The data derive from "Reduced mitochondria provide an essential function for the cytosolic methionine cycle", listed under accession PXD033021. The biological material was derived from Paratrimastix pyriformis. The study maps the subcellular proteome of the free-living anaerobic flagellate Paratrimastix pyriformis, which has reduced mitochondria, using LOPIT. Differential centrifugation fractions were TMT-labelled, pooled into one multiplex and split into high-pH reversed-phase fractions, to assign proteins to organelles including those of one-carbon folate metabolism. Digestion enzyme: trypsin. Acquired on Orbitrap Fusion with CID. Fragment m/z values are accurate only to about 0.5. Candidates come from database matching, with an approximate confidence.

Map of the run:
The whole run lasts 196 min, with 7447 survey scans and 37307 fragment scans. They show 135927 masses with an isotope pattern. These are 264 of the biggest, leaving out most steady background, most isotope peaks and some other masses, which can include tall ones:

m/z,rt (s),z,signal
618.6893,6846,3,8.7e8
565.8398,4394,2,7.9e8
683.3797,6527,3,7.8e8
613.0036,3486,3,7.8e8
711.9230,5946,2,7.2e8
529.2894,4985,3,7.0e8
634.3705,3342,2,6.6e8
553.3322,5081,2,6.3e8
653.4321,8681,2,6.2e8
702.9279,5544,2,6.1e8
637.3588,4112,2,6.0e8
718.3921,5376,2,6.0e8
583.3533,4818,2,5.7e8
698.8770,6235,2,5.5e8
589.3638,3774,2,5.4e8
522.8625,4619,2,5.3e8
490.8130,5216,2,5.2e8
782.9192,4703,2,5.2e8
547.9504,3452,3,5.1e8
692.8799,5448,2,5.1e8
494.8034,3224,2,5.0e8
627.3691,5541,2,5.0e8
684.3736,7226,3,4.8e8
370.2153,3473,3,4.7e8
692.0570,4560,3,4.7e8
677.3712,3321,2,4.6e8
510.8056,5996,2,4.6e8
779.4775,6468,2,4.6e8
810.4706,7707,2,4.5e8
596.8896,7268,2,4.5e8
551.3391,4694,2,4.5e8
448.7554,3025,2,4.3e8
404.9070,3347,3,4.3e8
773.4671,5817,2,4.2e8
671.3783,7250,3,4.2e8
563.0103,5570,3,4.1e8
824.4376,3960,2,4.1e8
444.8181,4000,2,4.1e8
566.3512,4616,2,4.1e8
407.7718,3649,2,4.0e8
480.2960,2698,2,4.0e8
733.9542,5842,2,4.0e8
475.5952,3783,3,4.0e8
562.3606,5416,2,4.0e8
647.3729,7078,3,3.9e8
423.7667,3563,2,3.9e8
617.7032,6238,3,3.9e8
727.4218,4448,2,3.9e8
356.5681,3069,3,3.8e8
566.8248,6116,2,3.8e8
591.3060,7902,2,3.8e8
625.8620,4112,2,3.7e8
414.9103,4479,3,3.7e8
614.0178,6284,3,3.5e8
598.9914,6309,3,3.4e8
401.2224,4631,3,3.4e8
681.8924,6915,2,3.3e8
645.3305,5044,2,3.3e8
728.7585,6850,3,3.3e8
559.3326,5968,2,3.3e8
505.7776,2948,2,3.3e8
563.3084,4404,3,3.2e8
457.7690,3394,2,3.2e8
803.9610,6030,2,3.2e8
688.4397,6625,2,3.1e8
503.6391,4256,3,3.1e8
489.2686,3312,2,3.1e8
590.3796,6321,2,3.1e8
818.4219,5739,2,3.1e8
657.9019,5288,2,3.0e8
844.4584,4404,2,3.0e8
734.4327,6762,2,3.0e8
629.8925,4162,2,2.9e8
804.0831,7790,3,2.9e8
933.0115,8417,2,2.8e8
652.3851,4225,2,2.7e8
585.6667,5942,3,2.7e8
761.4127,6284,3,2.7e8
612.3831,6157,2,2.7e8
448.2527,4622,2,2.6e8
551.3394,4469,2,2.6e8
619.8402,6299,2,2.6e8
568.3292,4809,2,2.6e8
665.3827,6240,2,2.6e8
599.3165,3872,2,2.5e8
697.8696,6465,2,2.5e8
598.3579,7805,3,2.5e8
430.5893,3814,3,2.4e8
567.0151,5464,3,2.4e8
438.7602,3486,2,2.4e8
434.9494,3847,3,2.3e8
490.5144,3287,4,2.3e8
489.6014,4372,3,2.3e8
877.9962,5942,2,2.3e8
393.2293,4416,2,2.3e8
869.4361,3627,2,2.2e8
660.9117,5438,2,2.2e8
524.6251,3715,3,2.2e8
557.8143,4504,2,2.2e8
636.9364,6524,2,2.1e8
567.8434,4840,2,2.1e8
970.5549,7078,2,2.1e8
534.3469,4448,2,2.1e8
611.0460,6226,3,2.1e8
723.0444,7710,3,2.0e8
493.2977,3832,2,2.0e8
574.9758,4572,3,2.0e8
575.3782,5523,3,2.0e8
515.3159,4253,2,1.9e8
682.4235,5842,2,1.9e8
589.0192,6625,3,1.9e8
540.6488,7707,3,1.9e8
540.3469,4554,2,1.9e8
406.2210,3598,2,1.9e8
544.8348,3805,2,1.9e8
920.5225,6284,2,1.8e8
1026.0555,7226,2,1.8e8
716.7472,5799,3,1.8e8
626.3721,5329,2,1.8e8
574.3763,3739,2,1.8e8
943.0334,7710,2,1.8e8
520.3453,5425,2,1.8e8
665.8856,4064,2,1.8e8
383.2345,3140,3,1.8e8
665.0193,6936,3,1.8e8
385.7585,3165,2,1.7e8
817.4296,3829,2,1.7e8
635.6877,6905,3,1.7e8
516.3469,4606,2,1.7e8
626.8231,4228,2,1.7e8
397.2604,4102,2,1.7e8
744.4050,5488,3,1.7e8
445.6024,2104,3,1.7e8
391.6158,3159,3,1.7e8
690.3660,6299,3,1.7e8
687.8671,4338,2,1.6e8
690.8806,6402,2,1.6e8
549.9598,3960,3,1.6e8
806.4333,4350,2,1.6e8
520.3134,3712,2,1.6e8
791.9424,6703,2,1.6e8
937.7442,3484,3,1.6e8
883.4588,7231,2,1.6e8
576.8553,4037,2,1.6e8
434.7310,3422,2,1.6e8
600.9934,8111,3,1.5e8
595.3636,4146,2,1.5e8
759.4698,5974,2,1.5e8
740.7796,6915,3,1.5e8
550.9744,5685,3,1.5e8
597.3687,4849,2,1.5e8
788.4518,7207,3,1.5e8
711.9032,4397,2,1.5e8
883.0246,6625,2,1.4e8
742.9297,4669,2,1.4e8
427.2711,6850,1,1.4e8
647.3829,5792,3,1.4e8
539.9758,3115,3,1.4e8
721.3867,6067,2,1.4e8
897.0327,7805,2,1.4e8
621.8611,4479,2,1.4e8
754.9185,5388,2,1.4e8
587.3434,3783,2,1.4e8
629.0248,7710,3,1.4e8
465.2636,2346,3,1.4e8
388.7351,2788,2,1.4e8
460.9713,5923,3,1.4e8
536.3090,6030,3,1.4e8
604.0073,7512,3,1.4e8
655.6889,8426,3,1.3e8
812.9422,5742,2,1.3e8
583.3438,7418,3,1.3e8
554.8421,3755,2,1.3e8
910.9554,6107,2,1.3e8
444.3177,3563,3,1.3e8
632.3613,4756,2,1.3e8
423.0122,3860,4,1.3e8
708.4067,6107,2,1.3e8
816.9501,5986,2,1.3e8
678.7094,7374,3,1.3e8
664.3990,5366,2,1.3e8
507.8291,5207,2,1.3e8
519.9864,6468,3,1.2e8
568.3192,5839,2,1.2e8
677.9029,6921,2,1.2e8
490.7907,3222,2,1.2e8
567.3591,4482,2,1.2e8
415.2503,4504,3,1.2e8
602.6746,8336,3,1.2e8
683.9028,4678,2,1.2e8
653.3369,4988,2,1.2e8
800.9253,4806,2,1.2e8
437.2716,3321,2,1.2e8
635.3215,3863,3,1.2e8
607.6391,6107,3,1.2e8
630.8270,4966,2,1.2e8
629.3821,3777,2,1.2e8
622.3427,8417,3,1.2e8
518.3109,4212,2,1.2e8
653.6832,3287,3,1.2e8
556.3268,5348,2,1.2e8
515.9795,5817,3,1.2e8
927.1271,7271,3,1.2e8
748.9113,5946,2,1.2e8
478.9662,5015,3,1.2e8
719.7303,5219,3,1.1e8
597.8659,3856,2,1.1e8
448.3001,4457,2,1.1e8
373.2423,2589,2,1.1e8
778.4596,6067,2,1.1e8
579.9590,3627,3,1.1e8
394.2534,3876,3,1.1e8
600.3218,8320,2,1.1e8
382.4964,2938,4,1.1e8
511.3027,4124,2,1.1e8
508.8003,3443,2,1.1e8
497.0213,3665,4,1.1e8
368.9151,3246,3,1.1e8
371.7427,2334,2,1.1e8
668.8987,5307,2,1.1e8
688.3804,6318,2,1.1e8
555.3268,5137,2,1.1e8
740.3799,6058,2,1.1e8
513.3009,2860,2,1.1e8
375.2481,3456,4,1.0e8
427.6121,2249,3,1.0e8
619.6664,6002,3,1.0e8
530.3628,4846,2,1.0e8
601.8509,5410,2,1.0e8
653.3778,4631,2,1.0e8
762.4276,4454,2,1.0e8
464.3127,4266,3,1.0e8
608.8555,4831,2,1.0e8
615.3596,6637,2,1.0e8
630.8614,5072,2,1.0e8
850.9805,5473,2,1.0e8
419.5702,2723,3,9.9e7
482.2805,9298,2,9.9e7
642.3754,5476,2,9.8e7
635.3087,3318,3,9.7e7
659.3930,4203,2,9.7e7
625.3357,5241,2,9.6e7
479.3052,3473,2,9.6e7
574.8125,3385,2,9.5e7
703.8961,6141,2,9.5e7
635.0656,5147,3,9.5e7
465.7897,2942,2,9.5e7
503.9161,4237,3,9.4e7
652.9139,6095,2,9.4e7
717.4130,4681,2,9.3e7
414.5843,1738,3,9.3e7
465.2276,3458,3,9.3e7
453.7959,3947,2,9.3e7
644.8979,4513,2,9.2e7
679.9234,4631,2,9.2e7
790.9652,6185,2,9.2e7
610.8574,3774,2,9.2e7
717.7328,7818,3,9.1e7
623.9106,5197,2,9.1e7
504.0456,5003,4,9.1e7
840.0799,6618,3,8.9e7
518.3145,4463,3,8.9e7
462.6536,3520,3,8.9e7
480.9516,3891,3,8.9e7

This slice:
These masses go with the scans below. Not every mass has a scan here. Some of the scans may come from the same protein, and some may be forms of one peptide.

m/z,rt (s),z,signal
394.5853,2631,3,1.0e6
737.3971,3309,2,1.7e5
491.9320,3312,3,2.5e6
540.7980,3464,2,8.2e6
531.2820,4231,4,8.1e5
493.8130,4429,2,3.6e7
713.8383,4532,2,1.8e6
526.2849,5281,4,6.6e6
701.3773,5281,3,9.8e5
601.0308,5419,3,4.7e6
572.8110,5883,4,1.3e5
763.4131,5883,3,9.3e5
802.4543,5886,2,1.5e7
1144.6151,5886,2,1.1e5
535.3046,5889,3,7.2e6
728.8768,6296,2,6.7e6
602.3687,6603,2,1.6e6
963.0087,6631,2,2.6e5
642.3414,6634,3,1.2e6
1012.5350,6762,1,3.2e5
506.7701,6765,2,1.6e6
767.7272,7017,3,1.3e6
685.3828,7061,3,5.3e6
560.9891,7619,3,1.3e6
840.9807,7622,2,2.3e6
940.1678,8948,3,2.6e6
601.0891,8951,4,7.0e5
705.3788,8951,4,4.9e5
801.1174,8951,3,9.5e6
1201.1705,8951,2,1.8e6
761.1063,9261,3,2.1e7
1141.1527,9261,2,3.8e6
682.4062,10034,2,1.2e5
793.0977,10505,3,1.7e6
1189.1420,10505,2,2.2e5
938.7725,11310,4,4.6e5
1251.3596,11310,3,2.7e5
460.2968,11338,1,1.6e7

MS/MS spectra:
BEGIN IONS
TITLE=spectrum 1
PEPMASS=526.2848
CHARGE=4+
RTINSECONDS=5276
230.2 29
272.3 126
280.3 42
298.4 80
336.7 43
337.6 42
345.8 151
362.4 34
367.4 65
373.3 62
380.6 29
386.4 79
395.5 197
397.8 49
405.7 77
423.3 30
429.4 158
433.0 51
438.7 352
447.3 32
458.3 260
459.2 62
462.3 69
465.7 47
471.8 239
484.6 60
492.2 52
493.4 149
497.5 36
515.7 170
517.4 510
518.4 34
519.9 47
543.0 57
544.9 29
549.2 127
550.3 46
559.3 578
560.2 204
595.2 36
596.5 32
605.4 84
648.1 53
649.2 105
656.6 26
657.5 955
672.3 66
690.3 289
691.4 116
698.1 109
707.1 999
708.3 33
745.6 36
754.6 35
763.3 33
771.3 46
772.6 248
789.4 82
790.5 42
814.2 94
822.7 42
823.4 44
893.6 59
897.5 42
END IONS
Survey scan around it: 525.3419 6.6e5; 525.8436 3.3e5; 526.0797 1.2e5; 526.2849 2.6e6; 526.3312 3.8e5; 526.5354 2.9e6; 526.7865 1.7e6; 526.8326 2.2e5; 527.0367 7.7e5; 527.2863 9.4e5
Assigned peaks:
y2 272.3
b3++ 298.4
y5++ 345.8
b10+++ 438.7
y3 458.3
y3 13C 459.2
b2-H2O 462.3
b11+++ 471.8
y8++ 493.4
b7++ 515.7
b13+++ 549.2
y4 559.3
y4 13C 560.2
y10++ 605.4
b10++ 657.5
y5-H2O 672.3
y5 690.3
y5 13C 691.4
b11-H2O++ 698.1
b11++ 707.1
b12++ 772.6
y6 789.4
y6 13C 790.5
b6 893.6
Top hit: [TMT6plex]-HIDQAVHSPVVMTWPR
How sure: 0.99
Other candidates: none in contention

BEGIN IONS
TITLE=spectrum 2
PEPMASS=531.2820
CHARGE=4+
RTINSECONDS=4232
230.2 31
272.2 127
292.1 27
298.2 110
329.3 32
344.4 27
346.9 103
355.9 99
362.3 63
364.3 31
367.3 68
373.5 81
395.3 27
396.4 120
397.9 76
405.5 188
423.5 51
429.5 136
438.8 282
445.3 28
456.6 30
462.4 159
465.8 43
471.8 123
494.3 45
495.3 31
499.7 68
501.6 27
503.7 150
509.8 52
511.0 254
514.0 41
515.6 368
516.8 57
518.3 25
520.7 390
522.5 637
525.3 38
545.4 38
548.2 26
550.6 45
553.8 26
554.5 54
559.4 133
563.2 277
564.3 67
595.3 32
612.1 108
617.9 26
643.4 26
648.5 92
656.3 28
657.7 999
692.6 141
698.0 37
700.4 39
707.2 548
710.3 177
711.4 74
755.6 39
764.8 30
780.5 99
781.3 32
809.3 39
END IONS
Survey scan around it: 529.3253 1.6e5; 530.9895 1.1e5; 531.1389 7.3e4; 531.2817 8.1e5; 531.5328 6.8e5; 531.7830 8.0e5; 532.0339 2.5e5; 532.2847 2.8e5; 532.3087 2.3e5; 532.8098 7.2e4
Compared with scan 1, this peptide measures about 19.99 Da heavier. The peaks in common include that scan's b3++, b7++, b10++, b11++, b11+++ and y2. Shifted by that mass, divided by the ion's charge: scan 1's y5 to 710.3, y5++ to 355.9, y6 to 809.3, y8++ to 503.7.
Assigned peaks:
y2 272.2
b3++ 298.2
y5++ 355.9
b1 367.3
b8+++ 373.5
y3 or b2-H2O 462.4
b11+++ 471.8
y8++ 503.7
b7++ 515.6
b12+++ 520.7
b8++ 559.4
y4 563.2
y4 13C 564.3
b3 595.3
b10-H2O++ 648.5
b10++ 657.7
y12++ 700.4
b11++ 707.2
y5 710.3
y5 13C 711.4
b12++ 780.5
y6 809.3
Top hit: [TMT6plex]-HIDQAVHSPVVM[Oxidation]TW[Trp->Kynurenin]PR
How sure: 0.90
Other candidates: none in contention

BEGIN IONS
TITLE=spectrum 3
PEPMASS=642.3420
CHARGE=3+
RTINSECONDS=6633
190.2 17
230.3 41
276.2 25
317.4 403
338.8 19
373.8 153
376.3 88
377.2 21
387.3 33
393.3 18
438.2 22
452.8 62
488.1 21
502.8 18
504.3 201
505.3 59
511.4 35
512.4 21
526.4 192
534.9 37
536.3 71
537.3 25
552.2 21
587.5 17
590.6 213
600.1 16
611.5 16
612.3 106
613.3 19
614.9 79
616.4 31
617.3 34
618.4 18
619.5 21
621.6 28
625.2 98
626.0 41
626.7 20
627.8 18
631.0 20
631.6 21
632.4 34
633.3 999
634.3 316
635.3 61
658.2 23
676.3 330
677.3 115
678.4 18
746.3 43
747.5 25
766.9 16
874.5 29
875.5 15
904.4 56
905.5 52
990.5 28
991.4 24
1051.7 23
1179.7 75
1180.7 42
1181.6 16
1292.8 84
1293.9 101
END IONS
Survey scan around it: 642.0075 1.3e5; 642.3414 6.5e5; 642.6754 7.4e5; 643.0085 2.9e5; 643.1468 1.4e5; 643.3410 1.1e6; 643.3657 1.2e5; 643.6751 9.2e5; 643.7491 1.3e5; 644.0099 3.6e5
Assigned peaks:
y3++ 317.4
y4++ 373.8
y1 376.3
y1 13C 377.2
b4++ 387.3
y5++ 438.2
b5++ 452.8
y6++ 511.4
b6++ 526.4
y2 536.3
y2 13C 537.3
b7++ 590.6
y8++ 625.2
y3 633.3
y3 13C 634.3
b3-H2O 658.2
b3 676.3
b3 13C 677.3
y4 746.3
y4 13C 747.5
y5 874.5
y5 13C 875.5
b5 904.4
b8 1292.8
Top hit: [Acetyl]-M[Oxidation]EK[TMT6plex]PMFQLPC[Carbamidomethyl]K[TMT6plex]
How sure: 0.99
Other candidates: none in contention

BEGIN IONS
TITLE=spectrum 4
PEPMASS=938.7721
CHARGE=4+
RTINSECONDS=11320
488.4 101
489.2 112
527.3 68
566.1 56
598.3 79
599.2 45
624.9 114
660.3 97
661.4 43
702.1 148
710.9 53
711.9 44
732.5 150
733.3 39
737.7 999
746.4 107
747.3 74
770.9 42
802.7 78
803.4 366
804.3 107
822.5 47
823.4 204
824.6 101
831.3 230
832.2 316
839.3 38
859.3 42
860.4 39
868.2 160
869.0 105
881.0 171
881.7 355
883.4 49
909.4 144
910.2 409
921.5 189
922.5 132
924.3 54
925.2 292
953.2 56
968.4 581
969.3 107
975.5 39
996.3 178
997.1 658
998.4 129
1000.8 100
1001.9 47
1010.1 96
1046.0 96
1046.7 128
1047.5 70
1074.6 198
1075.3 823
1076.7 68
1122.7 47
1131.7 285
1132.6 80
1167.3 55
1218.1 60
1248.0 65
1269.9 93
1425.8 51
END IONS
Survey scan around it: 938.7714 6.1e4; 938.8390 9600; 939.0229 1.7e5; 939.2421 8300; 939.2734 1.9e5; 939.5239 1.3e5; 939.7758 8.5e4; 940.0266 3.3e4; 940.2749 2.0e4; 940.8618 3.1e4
Assigned peaks:
y4 or y8++ 488.4
b3 527.3
b4 598.3
b11++ 624.9
y6 732.5
y6 13C 733.3
b6 823.4
b6 13C 824.6
y15++ 868.2
b17++ 881.0
b18++ 909.4
b19++ 953.2
y17++ 968.4
y8 975.5
b20-H2O++ 1000.8
b20++ 1010.1
y19++ 1046.0
y20++ or b9-H2O 1074.6
y12 1425.8
Top hit: [TMT6plex]-ALLAPQPATGVATALGVGSLPIVGVFFDQPFPTDR
How sure: 0.90
Other candidates: none in contention

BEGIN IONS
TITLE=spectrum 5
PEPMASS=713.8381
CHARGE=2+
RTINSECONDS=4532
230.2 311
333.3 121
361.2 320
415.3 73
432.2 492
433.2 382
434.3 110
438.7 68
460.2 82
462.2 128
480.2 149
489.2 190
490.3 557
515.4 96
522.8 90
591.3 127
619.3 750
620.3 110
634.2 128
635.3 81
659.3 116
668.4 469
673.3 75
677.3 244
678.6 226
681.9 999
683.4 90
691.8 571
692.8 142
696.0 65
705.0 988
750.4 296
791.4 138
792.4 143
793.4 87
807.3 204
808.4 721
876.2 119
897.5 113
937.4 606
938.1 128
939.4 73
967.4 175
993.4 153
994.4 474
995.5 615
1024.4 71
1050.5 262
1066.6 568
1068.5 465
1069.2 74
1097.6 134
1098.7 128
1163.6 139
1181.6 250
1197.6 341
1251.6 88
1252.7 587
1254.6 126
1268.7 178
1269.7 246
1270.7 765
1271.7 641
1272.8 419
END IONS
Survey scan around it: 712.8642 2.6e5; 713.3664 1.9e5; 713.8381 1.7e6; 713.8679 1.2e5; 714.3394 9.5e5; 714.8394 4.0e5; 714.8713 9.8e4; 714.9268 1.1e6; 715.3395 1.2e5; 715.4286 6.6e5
Assigned peaks:
a1 333.3
b1 361.2
y4 or y8-H2O++ 460.2
a2 462.2
b2 490.3
a3 591.3
b3 619.3
y5 620.3
y6-H2O 659.3
y6 677.3
prec-H2O++ 705.0
b4 750.4
y7-NH3 791.4
b5 807.3
y7 808.4
y8 937.4
a6 939.4
b6 967.4
b7-H2O 1050.5
y9 1066.6
b7 1068.5
b8-H2O 1163.6
b8 1181.6
b9 1252.7
Top hit: [TMT6plex]-MEEMGC[Carbamidomethyl]TIAR
How sure: 0.99
Other candidates: none in contention

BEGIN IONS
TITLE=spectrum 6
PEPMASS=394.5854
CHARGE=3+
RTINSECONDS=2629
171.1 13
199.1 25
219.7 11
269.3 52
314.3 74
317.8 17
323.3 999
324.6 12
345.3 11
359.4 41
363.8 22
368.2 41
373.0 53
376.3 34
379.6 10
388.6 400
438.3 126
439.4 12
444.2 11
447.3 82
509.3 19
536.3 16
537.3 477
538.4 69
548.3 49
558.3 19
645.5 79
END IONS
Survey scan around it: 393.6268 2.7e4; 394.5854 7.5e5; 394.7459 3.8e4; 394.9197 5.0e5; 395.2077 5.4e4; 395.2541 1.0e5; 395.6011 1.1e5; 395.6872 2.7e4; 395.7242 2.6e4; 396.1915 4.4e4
Assigned peaks:
b3++ 269.3
y4-H2O++ 314.3
y4++ 323.3
y5-H2O++ 363.8
b5++ 368.2
y5++ 373.0
y1 376.3
prec-H2O+++ 388.6
b2 438.3
b2 13C 439.4
y2 447.3
b3 537.3
b3 13C 538.4
y3 548.3
y4 645.5
Top hit: [TMT6plex]-AHVPTAK[TMT6plex]
How sure: 0.99
Other candidates: none in contention

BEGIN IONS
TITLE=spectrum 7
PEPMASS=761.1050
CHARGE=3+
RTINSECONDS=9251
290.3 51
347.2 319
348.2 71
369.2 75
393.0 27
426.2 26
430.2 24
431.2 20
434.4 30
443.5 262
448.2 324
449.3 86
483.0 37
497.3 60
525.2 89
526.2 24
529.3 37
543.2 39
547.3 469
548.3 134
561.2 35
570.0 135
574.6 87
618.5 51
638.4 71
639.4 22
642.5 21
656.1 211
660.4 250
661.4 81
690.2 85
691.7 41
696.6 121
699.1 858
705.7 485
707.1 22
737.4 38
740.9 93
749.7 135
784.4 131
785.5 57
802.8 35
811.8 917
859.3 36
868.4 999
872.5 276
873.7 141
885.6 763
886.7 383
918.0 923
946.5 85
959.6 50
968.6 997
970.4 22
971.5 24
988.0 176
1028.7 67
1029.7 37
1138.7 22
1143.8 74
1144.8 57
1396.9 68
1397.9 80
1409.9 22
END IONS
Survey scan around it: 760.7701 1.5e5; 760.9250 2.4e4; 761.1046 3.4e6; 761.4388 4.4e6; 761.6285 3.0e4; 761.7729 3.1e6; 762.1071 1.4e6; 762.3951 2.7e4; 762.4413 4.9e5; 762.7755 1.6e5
Assigned peaks:
y2 290.3
y3 347.2
b7++ 443.5
y4 448.2
y4 13C 449.3
y5-H2O 529.3
y5 547.3
y5 13C 548.3
b10++ 570.0
b4 574.6
b11-H2O++ 618.5
y6-H2O 642.5
b12++ 656.1
y6 660.4
y6 13C 661.4
y14-H2O++ 690.2
b13-H2O++ 696.6
y14++ 699.1
b13++ 705.7
y15++ 749.7
b6 784.4
b6 13C 785.5
b15++ 811.8
b16++ 868.4
y8 872.5
y8 13C 873.7
b7 885.6
b7 13C 886.7
y9 971.5
y10 1028.7
y10 13C 1029.7
b10 1138.7
y11 1143.8
y11 13C 1144.8
y14 1396.9
b13 1409.9
Top hit: [TMT6plex]-VTSGPLTPGVDGVIVLVTGDR
How sure: 0.99
Other candidates: none in contention

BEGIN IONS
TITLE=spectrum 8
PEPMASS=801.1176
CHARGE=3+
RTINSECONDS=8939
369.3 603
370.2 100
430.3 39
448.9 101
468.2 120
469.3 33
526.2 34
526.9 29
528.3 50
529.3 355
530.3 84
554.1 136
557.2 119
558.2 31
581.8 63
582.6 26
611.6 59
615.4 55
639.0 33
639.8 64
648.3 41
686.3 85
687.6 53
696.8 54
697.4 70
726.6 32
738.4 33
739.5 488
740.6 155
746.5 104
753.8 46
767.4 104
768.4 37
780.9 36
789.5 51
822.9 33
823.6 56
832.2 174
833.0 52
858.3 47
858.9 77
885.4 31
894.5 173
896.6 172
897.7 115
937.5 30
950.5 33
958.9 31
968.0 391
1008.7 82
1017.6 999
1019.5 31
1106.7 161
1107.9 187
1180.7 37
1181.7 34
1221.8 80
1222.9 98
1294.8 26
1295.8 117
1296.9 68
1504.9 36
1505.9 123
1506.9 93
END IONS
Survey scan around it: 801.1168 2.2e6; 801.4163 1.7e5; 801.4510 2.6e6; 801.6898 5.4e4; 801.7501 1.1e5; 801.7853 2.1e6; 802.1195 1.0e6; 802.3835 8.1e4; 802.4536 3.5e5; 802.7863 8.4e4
Assigned peaks:
y3 369.3
y3 13C 370.2
b2 430.3
y8++ 448.9
y4 468.2
y4 13C 469.3
b3 529.3
b3 13C 530.3
y10++ 554.1
y11++ 611.6
y5 615.4
b10++ 648.3
y6 686.3
y13++ 726.6
b5 739.5
b5 13C 740.6
y15++ 832.2
y8 896.6
y8 13C 897.7
b7 950.5
b16++ 968.0
b17++ 1017.6
y10 1106.7
b9 1180.7
b9 13C 1181.7
y11 1221.8
b10 1295.8
b10 13C 1296.9
b12 1505.9
b12 13C 1506.9
Top hit: [TMT6plex]-EAVPLPNTEDPLPIAFVPPR
How sure: 0.99
Other candidates: none in contention

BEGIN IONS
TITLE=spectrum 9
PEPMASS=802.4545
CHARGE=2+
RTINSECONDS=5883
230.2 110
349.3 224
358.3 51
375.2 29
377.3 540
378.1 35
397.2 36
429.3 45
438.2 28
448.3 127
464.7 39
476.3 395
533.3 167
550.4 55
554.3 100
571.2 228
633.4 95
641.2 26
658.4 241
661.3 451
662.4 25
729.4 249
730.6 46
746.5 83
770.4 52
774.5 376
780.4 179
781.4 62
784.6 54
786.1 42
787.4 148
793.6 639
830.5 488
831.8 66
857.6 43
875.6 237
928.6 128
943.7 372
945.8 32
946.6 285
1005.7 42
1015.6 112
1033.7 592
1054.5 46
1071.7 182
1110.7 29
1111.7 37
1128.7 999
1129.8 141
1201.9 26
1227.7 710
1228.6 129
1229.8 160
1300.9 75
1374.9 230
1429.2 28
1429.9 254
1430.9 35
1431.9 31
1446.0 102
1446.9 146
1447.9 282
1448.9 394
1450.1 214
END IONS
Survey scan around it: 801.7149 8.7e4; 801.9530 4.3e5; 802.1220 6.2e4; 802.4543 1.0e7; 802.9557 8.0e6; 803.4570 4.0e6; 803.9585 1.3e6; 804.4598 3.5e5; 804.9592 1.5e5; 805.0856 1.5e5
Assigned peaks:
a1 349.3
y3-NH3 358.3
y3 375.2
b1 377.3
b1 13C 378.1
a2 448.3
b2 476.3
b3 533.3
y5-NH3 554.3
y5 571.2
a4 633.4
y6-NH3 641.2
y6 658.4
b4 661.3
b4 13C 662.4
y7 729.4
a5 746.5
b5 774.5
prec-H2O++ 793.6
y8 830.5
b6-H2O 857.6
b6 875.6
b7-H2O 928.6
y9 943.7
b7 946.6
a8 1005.7
b8-H2O 1015.6
b8 1033.7
y10-NH3 1054.5
y10 1071.7
y11-H2O 1110.7
y11-NH3 1111.7
y11 1128.7
y11 13C 1129.8
a10 1201.9
y12 1227.7
y12 13C 1228.6
b10 1229.8
b11 1300.9
b12 1429.9
b12 13C 1430.9
Top hit: [TMT6plex]-FVGQLTASPVAER
How sure: 0.99
Other candidates: none in contention

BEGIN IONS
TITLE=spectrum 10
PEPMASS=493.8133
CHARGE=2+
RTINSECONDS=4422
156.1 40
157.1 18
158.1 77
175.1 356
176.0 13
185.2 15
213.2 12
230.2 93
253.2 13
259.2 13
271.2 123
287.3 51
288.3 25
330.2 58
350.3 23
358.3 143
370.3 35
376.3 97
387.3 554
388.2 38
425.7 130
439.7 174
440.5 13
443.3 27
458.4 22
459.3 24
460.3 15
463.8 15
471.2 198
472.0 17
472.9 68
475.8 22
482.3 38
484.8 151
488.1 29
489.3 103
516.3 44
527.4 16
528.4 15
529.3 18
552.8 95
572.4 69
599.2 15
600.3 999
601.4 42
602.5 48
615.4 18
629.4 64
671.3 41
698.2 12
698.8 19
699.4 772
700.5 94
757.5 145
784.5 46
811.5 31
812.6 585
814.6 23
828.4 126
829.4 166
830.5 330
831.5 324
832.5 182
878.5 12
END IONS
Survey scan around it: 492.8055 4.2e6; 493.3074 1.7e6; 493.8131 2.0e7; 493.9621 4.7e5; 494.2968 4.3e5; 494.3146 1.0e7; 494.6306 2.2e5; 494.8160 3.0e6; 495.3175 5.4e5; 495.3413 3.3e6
Assigned peaks:
y1-NH3 158.1
y1 175.1
y2-NH3 271.2
b1 287.3
a2 330.2
b2 358.3
y3-NH3 370.3
y3 387.3
y3 13C 388.2
a3 443.3
b3 471.2
b3 13C 472.0
prec-H2O++ 484.8
y4 516.3
a4 572.4
b4 600.3
b4 13C 601.4
y5 629.4
b5 699.4
y6 700.5
a6 784.5
b6 812.6
Top hit: [TMT6plex]-GAIEVLR
How sure: 0.95
Other candidates: none in contention

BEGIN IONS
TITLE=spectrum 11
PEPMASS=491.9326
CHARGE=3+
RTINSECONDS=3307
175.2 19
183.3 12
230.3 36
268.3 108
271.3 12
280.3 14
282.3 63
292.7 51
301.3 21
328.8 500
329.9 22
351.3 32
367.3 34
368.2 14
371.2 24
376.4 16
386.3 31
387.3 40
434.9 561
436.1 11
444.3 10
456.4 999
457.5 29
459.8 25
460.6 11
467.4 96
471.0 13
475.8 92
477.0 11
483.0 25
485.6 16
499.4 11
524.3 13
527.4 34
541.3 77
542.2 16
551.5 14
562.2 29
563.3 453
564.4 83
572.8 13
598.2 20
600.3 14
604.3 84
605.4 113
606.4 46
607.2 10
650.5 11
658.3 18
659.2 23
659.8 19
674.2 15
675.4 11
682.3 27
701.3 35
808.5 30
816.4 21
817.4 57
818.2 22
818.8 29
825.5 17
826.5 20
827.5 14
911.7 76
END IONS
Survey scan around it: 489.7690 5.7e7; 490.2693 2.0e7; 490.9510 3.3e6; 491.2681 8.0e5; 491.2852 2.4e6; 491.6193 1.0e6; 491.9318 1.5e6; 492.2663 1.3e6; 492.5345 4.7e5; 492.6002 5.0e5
Assigned peaks:
b3++ 282.3
y6++ 351.3
b1 367.3
b5++ 387.3
y8++ 456.4
b6++ 467.4
y5 541.3
y5 13C 542.2
b3 563.3
y6 701.3
Top hit: [TMT6plex]-HPVPIC[Carbamidomethyl]PPGDR
How sure: 0.98
Other candidates: none in contention

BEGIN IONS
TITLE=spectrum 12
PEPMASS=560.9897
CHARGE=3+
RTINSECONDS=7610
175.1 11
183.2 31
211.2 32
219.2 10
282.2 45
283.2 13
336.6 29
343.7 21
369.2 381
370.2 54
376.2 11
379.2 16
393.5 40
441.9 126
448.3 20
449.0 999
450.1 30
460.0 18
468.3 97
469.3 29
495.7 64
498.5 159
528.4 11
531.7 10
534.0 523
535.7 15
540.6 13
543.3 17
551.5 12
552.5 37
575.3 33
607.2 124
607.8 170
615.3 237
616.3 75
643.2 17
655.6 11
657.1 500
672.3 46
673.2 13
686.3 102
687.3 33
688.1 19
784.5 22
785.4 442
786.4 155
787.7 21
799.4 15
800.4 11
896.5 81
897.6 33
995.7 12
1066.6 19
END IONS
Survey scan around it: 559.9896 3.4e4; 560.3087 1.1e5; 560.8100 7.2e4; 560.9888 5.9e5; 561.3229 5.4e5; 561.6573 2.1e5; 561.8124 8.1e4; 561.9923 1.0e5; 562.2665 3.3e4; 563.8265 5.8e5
Against scan 8, the neutral mass is about 720.38 Da lighter. The peaks in common include that scan's y3, y4, y5, y6, y8 and y8++. Shifted by that mass, divided by the ion's charge: scan 8's b10 to 575.3 (b3 here), b12 to 785.4 (b5 here), b16++ to 607.8 (b9++ here), b17++ to 657.1 (b10++ here).
Assigned peaks:
b4++ 336.6
y6++ 343.7
y3 369.2
y3 13C 370.2
b6++ 441.9
y8++ 449.0
y4 468.3
y4 13C 469.3
b7++ 498.5
b8++ 534.0
b3 575.3
b9++ 607.8
y5 615.3
y5 13C 616.3
b10++ 657.1
b4 672.3
b4 13C 673.2
y6 686.3
y6 13C 687.3
b5 785.4
b5 13C 786.4
y8 896.5
y8 13C 897.6
b8 1066.6
Top hit: [TMT6plex]-TEDPLPIAFVPPR
How sure: 0.99
Other candidates: none in contention

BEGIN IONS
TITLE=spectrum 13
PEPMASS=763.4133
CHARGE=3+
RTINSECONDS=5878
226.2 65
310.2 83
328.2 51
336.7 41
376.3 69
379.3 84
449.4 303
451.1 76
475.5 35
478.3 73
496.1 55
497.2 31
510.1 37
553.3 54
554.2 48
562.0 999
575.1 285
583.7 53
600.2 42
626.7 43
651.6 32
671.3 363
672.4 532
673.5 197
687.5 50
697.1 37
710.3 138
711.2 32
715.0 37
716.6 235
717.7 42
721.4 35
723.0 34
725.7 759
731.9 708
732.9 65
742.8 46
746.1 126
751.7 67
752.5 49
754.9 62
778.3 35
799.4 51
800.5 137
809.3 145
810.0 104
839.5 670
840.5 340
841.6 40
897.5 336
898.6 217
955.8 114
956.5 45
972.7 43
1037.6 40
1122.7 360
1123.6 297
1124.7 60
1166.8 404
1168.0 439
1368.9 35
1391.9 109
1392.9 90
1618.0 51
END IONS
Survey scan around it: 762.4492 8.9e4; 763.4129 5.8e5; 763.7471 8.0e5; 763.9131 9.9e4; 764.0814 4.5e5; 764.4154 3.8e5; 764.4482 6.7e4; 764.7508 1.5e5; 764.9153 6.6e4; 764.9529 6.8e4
Assigned peaks:
y3 379.3
y8++ 449.4
y4 478.3
y10++ 562.0
y5 or b10-H2O++ 575.1
b10++ 583.7
b4 600.2
b5 671.3
y6 672.4
y6 13C 673.5
b12-H2O++ 687.5
y13-H2O++ 716.6
y13++ 725.7
y7 800.5
y15++ or b14++ 809.3
b7 839.5
b7 13C 840.5
y8 897.5
y8 13C 898.6
b17++ 955.8
b9 1037.6
y10 1122.7
y10 13C 1123.6
b10 1166.8
b12 1391.9
b12 13C 1392.9
Top hit: [TMT6plex]-AVEAAPAPTEPQPQPPVGFR
How sure: 0.99
Other candidates: none in contention

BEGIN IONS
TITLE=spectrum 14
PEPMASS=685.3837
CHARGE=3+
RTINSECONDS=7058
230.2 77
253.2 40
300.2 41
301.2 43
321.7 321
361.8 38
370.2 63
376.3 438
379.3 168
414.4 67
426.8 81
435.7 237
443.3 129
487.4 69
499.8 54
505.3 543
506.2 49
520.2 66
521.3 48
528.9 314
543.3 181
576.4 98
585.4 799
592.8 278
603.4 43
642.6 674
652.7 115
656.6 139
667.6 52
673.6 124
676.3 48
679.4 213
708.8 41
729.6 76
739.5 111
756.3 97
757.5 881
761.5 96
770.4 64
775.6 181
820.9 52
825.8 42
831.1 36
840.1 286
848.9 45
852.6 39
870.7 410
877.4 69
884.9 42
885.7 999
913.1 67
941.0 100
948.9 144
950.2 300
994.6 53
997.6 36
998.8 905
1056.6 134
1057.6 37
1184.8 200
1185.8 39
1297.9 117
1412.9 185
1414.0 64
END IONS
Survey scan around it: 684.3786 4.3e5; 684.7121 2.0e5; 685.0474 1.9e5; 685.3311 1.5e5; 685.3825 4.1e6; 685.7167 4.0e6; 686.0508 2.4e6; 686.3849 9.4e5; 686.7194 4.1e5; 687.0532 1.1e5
Assigned peaks:
b1 301.2
y3++ 321.7
y1 376.3
y4++ 379.3
b2 414.4
y5++ 435.7
b6++ 443.3
y2-H2O 487.4
b7++ 499.8
y2 505.3
y2 13C 506.2
y6++ 528.9
b3 543.3
y7-H2O++ 576.4
y7++ 585.4
b8++ 592.8
y3 642.6
b4 656.6
y4-H2O 739.5
y10++ 756.3
y4 757.5
b11++ 775.6
y11++ 820.9
b12-H2O++ 831.1
b12++ 840.1
y5-H2O 852.6
y5 870.7
b6 885.7
b7 998.8
y6 1056.6
y6 13C 1057.6
b8 1184.8
b8 13C 1185.8
b9 1297.9
b10 1412.9
b10 13C 1414.0
Top hit: [TMT6plex]-AIELNDLWIDHEK[TMT6plex]
How sure: 0.99
Other candidates: none in contention

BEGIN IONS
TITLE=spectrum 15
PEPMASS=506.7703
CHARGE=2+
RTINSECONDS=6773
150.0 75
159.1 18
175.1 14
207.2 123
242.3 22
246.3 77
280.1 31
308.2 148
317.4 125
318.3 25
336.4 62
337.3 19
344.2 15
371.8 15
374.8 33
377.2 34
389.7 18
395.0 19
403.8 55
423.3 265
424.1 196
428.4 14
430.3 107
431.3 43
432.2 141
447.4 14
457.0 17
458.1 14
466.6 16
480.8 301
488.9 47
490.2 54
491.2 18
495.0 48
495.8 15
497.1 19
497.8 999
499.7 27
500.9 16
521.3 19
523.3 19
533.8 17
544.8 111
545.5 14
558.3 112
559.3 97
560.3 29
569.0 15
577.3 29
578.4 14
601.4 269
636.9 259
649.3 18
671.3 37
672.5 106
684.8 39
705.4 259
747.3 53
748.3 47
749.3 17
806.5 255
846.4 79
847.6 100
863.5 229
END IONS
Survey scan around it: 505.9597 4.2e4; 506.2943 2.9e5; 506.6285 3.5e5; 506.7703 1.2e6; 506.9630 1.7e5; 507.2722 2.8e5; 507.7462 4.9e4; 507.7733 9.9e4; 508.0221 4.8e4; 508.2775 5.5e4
Assigned peaks:
y1 150.0
y2 207.2
y3 308.2
b1 377.2
prec-H2O++ 497.8
b3 577.3
b3 13C 578.4
b4 705.4
b5 806.5
b6 863.5
Top hit: [TMT6plex]-FLSQTGM
How sure: 0.99
Other candidates: none in contention

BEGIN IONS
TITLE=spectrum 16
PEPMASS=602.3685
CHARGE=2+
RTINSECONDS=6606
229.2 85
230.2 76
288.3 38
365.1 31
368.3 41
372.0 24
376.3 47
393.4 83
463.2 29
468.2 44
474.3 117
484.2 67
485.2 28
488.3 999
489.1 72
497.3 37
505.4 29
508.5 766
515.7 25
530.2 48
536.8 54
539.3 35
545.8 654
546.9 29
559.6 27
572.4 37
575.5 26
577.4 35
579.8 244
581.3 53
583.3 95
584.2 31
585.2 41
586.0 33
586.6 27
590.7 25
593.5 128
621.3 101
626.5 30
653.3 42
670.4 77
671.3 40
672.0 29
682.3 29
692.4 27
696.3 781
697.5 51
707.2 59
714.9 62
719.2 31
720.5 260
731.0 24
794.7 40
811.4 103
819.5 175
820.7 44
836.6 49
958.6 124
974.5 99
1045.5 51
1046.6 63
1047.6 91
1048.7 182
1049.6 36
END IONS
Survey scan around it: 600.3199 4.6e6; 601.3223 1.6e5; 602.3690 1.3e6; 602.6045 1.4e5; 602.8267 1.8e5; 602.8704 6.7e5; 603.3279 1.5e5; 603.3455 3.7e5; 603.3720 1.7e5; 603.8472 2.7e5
Assigned peaks:
y2 229.2
a1 365.1
y3-NH3 368.3
b1 393.4
b6++ 488.3
b2 508.5
y5 583.3
y5 13C 584.2
b3 621.3
y6 696.3
b4 720.5
y7 811.4
b5 819.5
b5 13C 820.7
b6-NH3 958.6
Top hit: [TMT6plex]-YDLVVRPL
How sure: 0.99
Other candidates: none in contention

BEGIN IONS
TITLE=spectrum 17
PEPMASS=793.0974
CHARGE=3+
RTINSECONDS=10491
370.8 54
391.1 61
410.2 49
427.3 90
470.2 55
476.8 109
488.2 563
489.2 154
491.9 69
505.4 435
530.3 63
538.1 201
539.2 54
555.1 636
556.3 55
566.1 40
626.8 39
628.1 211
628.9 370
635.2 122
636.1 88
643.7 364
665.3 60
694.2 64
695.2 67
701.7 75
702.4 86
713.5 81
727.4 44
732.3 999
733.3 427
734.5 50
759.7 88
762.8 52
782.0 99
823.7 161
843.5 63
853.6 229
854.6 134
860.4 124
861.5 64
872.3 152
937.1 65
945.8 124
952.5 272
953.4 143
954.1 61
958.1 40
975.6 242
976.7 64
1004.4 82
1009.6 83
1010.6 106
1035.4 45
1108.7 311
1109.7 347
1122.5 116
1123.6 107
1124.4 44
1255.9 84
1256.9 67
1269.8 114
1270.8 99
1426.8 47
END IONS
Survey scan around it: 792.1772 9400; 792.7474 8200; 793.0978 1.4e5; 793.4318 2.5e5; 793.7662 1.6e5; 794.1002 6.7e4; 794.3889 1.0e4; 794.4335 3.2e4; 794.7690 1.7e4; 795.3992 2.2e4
Assigned peaks:
y3 391.1
b7++ 427.3
y4-H2O 470.2
b8++ 476.8
y4 488.2
y4 13C 489.2
b9++ 505.4
b4 530.3
b10++ 555.1
y5 or y10++ 635.2
b12++ 702.4
y12++ 713.5
y6 732.3
y6 13C 733.3
b13++ 759.7
y13++ 762.8
b14++ 823.7
y7-NH3 843.5
b7 853.6
b7 13C 854.6
y7 860.4
y7 13C 861.5
b15++ 872.3
b16++ 945.8
b8 952.5
b8 13C 953.4
y8 975.6
y8 13C 976.7
b9 1009.6
b10 1108.7
y9 1122.5
b11 1255.9
b11 13C 1256.9
y10 1269.8
y10 13C 1270.8
Top hit: [TMT6plex]-GVGSLPIVGVFFDQPFPTDR
How sure: 0.99
Other candidates: none in contention

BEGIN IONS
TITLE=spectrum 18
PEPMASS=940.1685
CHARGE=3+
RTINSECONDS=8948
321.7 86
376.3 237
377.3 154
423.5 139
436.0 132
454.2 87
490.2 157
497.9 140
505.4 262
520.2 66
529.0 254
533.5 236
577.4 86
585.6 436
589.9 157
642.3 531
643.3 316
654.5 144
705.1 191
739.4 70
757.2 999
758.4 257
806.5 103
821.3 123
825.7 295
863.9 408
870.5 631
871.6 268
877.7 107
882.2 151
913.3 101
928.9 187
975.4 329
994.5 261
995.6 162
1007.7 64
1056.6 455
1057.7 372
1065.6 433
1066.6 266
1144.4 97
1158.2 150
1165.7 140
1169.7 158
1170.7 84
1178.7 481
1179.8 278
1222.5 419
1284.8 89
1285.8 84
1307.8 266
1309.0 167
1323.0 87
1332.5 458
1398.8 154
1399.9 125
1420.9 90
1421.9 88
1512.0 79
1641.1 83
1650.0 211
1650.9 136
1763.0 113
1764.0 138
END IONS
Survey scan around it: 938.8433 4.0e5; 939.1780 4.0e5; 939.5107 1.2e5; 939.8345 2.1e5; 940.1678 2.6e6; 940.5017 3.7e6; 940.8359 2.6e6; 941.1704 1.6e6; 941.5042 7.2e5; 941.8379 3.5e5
Compared with scan 14, the neutral mass is about 764.35 Da heavier. The peaks in common include that scan's y2, y3, y3++, y5, y5++, y6, y6++ and y11++. Moved by the same mass: scan 14's b1 to 1065.6 (b8 here), b2 to 1178.7 (b9 here), b3 to 1307.8 (b10 here), b4 to 1420.9 (b11 here), b6 to 1650.0 (b13 here).
Assigned peaks:
y3++ 321.7
y1 376.3
y5++ 436.0
b2 490.2
y2 505.4
y6++ 529.0
b8++ 533.5
b3 577.4
y12+++ or y7++ 585.6
y3 642.3
b10++ 654.5
y4-H2O 739.4
b5 806.5
y11++ 821.3
b13++ 825.7
y5 870.5
y5 13C 871.6
y12++ 877.7
b14++ 882.2
y13++ 913.3
b15++ 975.4
b7 994.5
b7 13C 995.6
y6 1056.6
b8 1065.6
b8 13C 1066.6
y7 1169.7
y7 13C 1170.7
b9 1178.7
b9 13C 1179.8
b19++ 1222.5
y8 1284.8
y8 13C 1285.8
b10 1307.8
b10 13C 1309.0
y9 1398.8
y9 13C 1399.9
b11 1420.9
b11 13C 1421.9
y10 1512.0
y11 1641.1
b13 1650.0
b13 13C 1650.9
b14 1763.0
b14 13C 1764.0
Top hit: [TMT6plex]-FLSQTGMAIELNDLWIDHEK[TMT6plex]
How sure: 0.99
Other candidates: none in contention

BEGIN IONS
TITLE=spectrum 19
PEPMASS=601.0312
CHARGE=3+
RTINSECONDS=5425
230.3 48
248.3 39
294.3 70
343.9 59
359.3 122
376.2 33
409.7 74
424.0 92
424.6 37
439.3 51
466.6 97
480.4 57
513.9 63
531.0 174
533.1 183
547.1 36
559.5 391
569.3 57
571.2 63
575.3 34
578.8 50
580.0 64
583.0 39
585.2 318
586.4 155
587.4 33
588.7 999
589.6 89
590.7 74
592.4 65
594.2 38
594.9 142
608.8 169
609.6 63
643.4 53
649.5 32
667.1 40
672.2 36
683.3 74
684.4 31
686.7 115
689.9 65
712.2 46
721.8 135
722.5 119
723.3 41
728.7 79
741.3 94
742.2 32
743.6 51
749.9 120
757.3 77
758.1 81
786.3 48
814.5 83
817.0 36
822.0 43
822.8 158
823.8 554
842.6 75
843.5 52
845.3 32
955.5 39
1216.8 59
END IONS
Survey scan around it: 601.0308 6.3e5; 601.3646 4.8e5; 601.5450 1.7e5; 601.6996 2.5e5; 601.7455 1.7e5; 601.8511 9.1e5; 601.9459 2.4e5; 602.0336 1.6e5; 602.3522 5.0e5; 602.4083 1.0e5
Assigned peaks:
b1++ 294.3
b2++ 343.9
y3 359.3
b3++ 424.0
b4++ 480.4
b5++ 531.0
a1 or b6++ 559.5
y5 585.2
b7++ 608.8
b2 686.7
b9++ 721.8
y7 741.3
y7 13C 742.2
b11++ 814.5
y8 842.6
y8 13C 843.5
y9 955.5
b7 1216.8
Top hit: [TMT6plex]-K[TMT6plex]VC[Carbamidomethyl]LTGVPEALR
How sure: 0.99
Other candidates: none in contention

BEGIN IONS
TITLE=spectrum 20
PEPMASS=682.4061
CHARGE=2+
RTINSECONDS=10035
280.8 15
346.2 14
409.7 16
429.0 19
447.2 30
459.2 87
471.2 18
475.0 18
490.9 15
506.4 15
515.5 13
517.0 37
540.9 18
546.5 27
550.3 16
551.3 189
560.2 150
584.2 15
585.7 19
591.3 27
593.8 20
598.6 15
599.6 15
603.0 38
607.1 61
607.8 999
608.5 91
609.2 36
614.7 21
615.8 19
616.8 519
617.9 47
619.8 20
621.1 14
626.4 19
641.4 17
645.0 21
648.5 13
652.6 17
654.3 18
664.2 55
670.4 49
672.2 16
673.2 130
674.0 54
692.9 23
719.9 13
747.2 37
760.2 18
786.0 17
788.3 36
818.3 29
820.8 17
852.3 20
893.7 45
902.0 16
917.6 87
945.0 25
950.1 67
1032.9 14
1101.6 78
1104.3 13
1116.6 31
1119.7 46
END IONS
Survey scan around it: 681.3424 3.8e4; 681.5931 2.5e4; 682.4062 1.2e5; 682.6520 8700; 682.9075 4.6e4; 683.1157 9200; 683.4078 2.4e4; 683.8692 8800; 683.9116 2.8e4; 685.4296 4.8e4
Assigned peaks:
y4 447.2
y5 546.5
prec-H2O++ 673.2
y8 893.7
b6 917.6
b8-H2O 1101.6
b8 1119.7
Top hit: [TMT6plex]-LQIYAVDSLL
How sure: 0.90
Other candidates: none in contention

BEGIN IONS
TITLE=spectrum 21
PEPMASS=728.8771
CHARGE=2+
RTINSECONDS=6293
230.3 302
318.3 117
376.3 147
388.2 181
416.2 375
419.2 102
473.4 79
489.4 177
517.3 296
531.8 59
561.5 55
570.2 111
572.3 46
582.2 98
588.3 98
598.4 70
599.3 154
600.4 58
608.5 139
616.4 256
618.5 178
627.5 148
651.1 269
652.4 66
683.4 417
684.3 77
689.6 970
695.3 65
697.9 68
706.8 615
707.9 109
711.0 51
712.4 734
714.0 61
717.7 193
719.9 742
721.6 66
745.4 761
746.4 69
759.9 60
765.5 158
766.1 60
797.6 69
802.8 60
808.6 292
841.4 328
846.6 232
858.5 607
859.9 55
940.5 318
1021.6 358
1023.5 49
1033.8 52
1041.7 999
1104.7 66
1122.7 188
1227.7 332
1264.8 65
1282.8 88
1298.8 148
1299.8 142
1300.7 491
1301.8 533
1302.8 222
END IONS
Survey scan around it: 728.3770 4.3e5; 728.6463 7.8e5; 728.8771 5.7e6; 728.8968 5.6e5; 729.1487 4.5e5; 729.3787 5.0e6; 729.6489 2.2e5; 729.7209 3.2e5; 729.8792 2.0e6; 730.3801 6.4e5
Assigned peaks:
a1 388.2
b1 416.2
y3-NH3 419.2
a2 489.4
b2 517.3
a3 588.3
b3-H2O 598.4
y4 599.3
y4 13C 600.4
b3 616.4
y5-NH3 695.3
y5 712.4
prec-H2O++ 719.9
b4 745.4
b4 13C 746.4
y6 841.4
b5 858.5
y7 940.5
b6 1021.6
y8-H2O 1023.5
y8 1041.7
b7-H2O 1104.7
b7 1122.7
b8 1282.8
Top hit: [TMT6plex]-WTVEIYTC[Carbamidomethyl]R
How sure: 0.99
Other candidates: none in contention

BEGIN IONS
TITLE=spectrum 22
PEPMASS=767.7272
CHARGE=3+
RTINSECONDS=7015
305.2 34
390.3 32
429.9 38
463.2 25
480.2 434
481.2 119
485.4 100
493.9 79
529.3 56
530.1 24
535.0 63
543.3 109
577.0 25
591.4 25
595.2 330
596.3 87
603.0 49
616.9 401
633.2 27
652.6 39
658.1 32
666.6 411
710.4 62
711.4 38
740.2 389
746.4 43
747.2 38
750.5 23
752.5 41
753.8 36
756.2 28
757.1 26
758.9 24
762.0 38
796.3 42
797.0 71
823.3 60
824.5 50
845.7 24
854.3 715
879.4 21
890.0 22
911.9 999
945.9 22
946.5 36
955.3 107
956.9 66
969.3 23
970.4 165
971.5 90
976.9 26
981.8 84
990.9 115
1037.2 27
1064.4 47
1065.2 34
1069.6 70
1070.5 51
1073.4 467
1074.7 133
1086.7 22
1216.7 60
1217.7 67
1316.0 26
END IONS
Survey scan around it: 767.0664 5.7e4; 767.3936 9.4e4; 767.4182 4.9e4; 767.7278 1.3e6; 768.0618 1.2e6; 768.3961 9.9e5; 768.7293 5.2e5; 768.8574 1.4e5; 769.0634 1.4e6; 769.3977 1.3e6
Assigned peaks:
b1 390.3
y4-NH3 463.2
y4 480.2
y4 13C 481.2
b7++ 543.3
y5 595.2
y5 13C 596.3
b8++ 616.9
b9++ 666.6
y6 710.4
b10++ 740.2
b11++ 796.3
y7 823.3
b12++ 854.3
b13++ 911.9
b14++ 955.3
y8 970.4
y8 13C 971.5
b15-H2O++ or b15-NH3++ 981.8
b15++ 990.9
y9 1069.6
y9 13C 1070.5
y10 1216.7
Top hit: [TMT6plex]-C[Carbamidomethyl]SRPQQVFVFIDDSAFR
How sure: 0.99
Other candidates: none in contention

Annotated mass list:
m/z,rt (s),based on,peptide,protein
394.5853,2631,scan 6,[TMT6plex]-AHVPTAK[TMT6plex],RING-type domain-containing protein (A0ABQ8UFE7)
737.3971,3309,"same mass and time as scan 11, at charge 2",[TMT6plex]-HPVPIC[Carbamidomethyl]PPGDR,RING-type domain-containing protein (A0ABQ8UFE7)
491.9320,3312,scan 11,[TMT6plex]-HPVPIC[Carbamidomethyl]PPGDR,RING-type domain-containing protein (A0ABQ8UFE7)
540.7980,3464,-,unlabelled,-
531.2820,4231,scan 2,[TMT6plex]-HIDQAVHSPVVM[Oxidation]TW[Trp->Kynurenin]PR,RING-type domain-containing protein (A0ABQ8UFE7)
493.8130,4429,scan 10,[TMT6plex]-GAIEVLR,RING-type domain-containing protein (A0ABQ8UFE7)
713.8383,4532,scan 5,[TMT6plex]-MEEMGC[Carbamidomethyl]TIAR,RING-type domain-containing protein (A0ABQ8UFE7)
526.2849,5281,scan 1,[TMT6plex]-HIDQAVHSPVVMTWPR,RING-type domain-containing protein (A0ABQ8UFE7)
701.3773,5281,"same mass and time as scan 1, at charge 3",[TMT6plex]-HIDQAVHSPVVMTWPR,RING-type domain-containing protein (A0ABQ8UFE7)
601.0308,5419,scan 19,[TMT6plex]-K[TMT6plex]VC[Carbamidomethyl]LTGVPEALR,RING-type domain-containing protein (A0ABQ8UFE7)
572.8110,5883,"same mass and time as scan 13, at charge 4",[TMT6plex]-AVEAAPAPTEPQPQPPVGFR,RING-type domain-containing protein (A0ABQ8UFE7)
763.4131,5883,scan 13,[TMT6plex]-AVEAAPAPTEPQPQPPVGFR,RING-type domain-containing protein (A0ABQ8UFE7)
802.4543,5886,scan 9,[TMT6plex]-FVGQLTASPVAER,RING-type domain-containing protein (A0ABQ8UFE7)
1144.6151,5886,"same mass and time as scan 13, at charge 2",[TMT6plex]-AVEAAPAPTEPQPQPPVGFR,RING-type domain-containing protein (A0ABQ8UFE7)
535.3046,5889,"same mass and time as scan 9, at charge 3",[TMT6plex]-FVGQLTASPVAER,RING-type domain-containing protein (A0ABQ8UFE7)
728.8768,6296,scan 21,[TMT6plex]-WTVEIYTC[Carbamidomethyl]R,RING-type domain-containing protein (A0ABQ8UFE7)
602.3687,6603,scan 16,[TMT6plex]-YDLVVRPL,RING-type domain-containing protein (A0ABQ8UFE7)
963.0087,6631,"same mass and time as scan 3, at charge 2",[Acetyl]-M[Oxidation]EK[TMT6plex]PMFQLPC[Carbamidomethyl]K[TMT6plex],RING-type domain-containing protein (A0ABQ8UFE7)
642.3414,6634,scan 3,[Acetyl]-M[Oxidation]EK[TMT6plex]PMFQLPC[Carbamidomethyl]K[TMT6plex],RING-type domain-containing protein (A0ABQ8UFE7)
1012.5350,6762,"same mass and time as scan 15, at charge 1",[TMT6plex]-FLSQTGM,RING-type domain-containing protein (A0ABQ8UFE7)
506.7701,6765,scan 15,[TMT6plex]-FLSQTGM,RING-type domain-containing protein (A0ABQ8UFE7)
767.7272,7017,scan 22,[TMT6plex]-C[Carbamidomethyl]SRPQQVFVFIDDSAFR,RING-type domain-containing protein (A0ABQ8UFE7)
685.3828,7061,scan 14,[TMT6plex]-AIELNDLWIDHEK[TMT6plex],RING-type domain-containing protein (A0ABQ8UFE7)
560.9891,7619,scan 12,[TMT6plex]-TEDPLPIAFVPPR,RING-type domain-containing protein (A0ABQ8UFE7)
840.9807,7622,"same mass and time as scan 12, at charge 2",[TMT6plex]-TEDPLPIAFVPPR,RING-type domain-containing protein (A0ABQ8UFE7)
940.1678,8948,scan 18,[TMT6plex]-FLSQTGMAIELNDLWIDHEK[TMT6plex],RING-type domain-containing protein (A0ABQ8UFE7)
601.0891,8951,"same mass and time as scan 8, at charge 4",[TMT6plex]-EAVPLPNTEDPLPIAFVPPR,RING-type domain-containing protein (A0ABQ8UFE7)
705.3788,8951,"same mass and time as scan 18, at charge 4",[TMT6plex]-FLSQTGMAIELNDLWIDHEK[TMT6plex],RING-type domain-containing protein (A0ABQ8UFE7)
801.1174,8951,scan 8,[TMT6plex]-EAVPLPNTEDPLPIAFVPPR,RING-type domain-containing protein (A0ABQ8UFE7)
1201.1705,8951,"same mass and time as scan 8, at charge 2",[TMT6plex]-EAVPLPNTEDPLPIAFVPPR,RING-type domain-containing protein (A0ABQ8UFE7)
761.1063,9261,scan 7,[TMT6plex]-VTSGPLTPGVDGVIVLVTGDR,RING-type domain-containing protein (A0ABQ8UFE7)
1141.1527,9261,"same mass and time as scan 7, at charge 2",[TMT6plex]-VTSGPLTPGVDGVIVLVTGDR,RING-type domain-containing protein (A0ABQ8UFE7)
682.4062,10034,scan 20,[TMT6plex]-LQIYAVDSLL,RING-type domain-containing protein (A0ABQ8UFE7)
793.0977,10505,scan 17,[TMT6plex]-GVGSLPIVGVFFDQPFPTDR,RING-type domain-containing protein (A0ABQ8UFE7)
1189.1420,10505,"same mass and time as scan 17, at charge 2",[TMT6plex]-GVGSLPIVGVFFDQPFPTDR,RING-type domain-containing protein (A0ABQ8UFE7)
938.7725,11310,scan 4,[TMT6plex]-ALLAPQPATGVATALGVGSLPIVGVFFDQPFPTDR,RING-type domain-containing protein (A0ABQ8UFE7)
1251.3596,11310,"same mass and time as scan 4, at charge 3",[TMT6plex]-ALLAPQPATGVATALGVGSLPIVGVFFDQPFPTDR,RING-type domain-containing protein (A0ABQ8UFE7)
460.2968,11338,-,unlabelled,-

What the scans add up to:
- Scans 1, 2, 3, 4, 5, 6, 7, 8, 9, 10, 11, 12, 13, 14, 15, 16, 17, 18, 19, 20, 21 and 22: 21 peptides of RING-type domain-containing protein (PAPYR_6404, A0ABQ8UFE7). These scans cover residues 1-11, 30-46, 51-78, 104-113, 131-151, 173-201, 220-230, 237-243, 334-346, 491-500, 550-584, 594-609, 640-651, 668-674 and 715-734 of its 848 residues.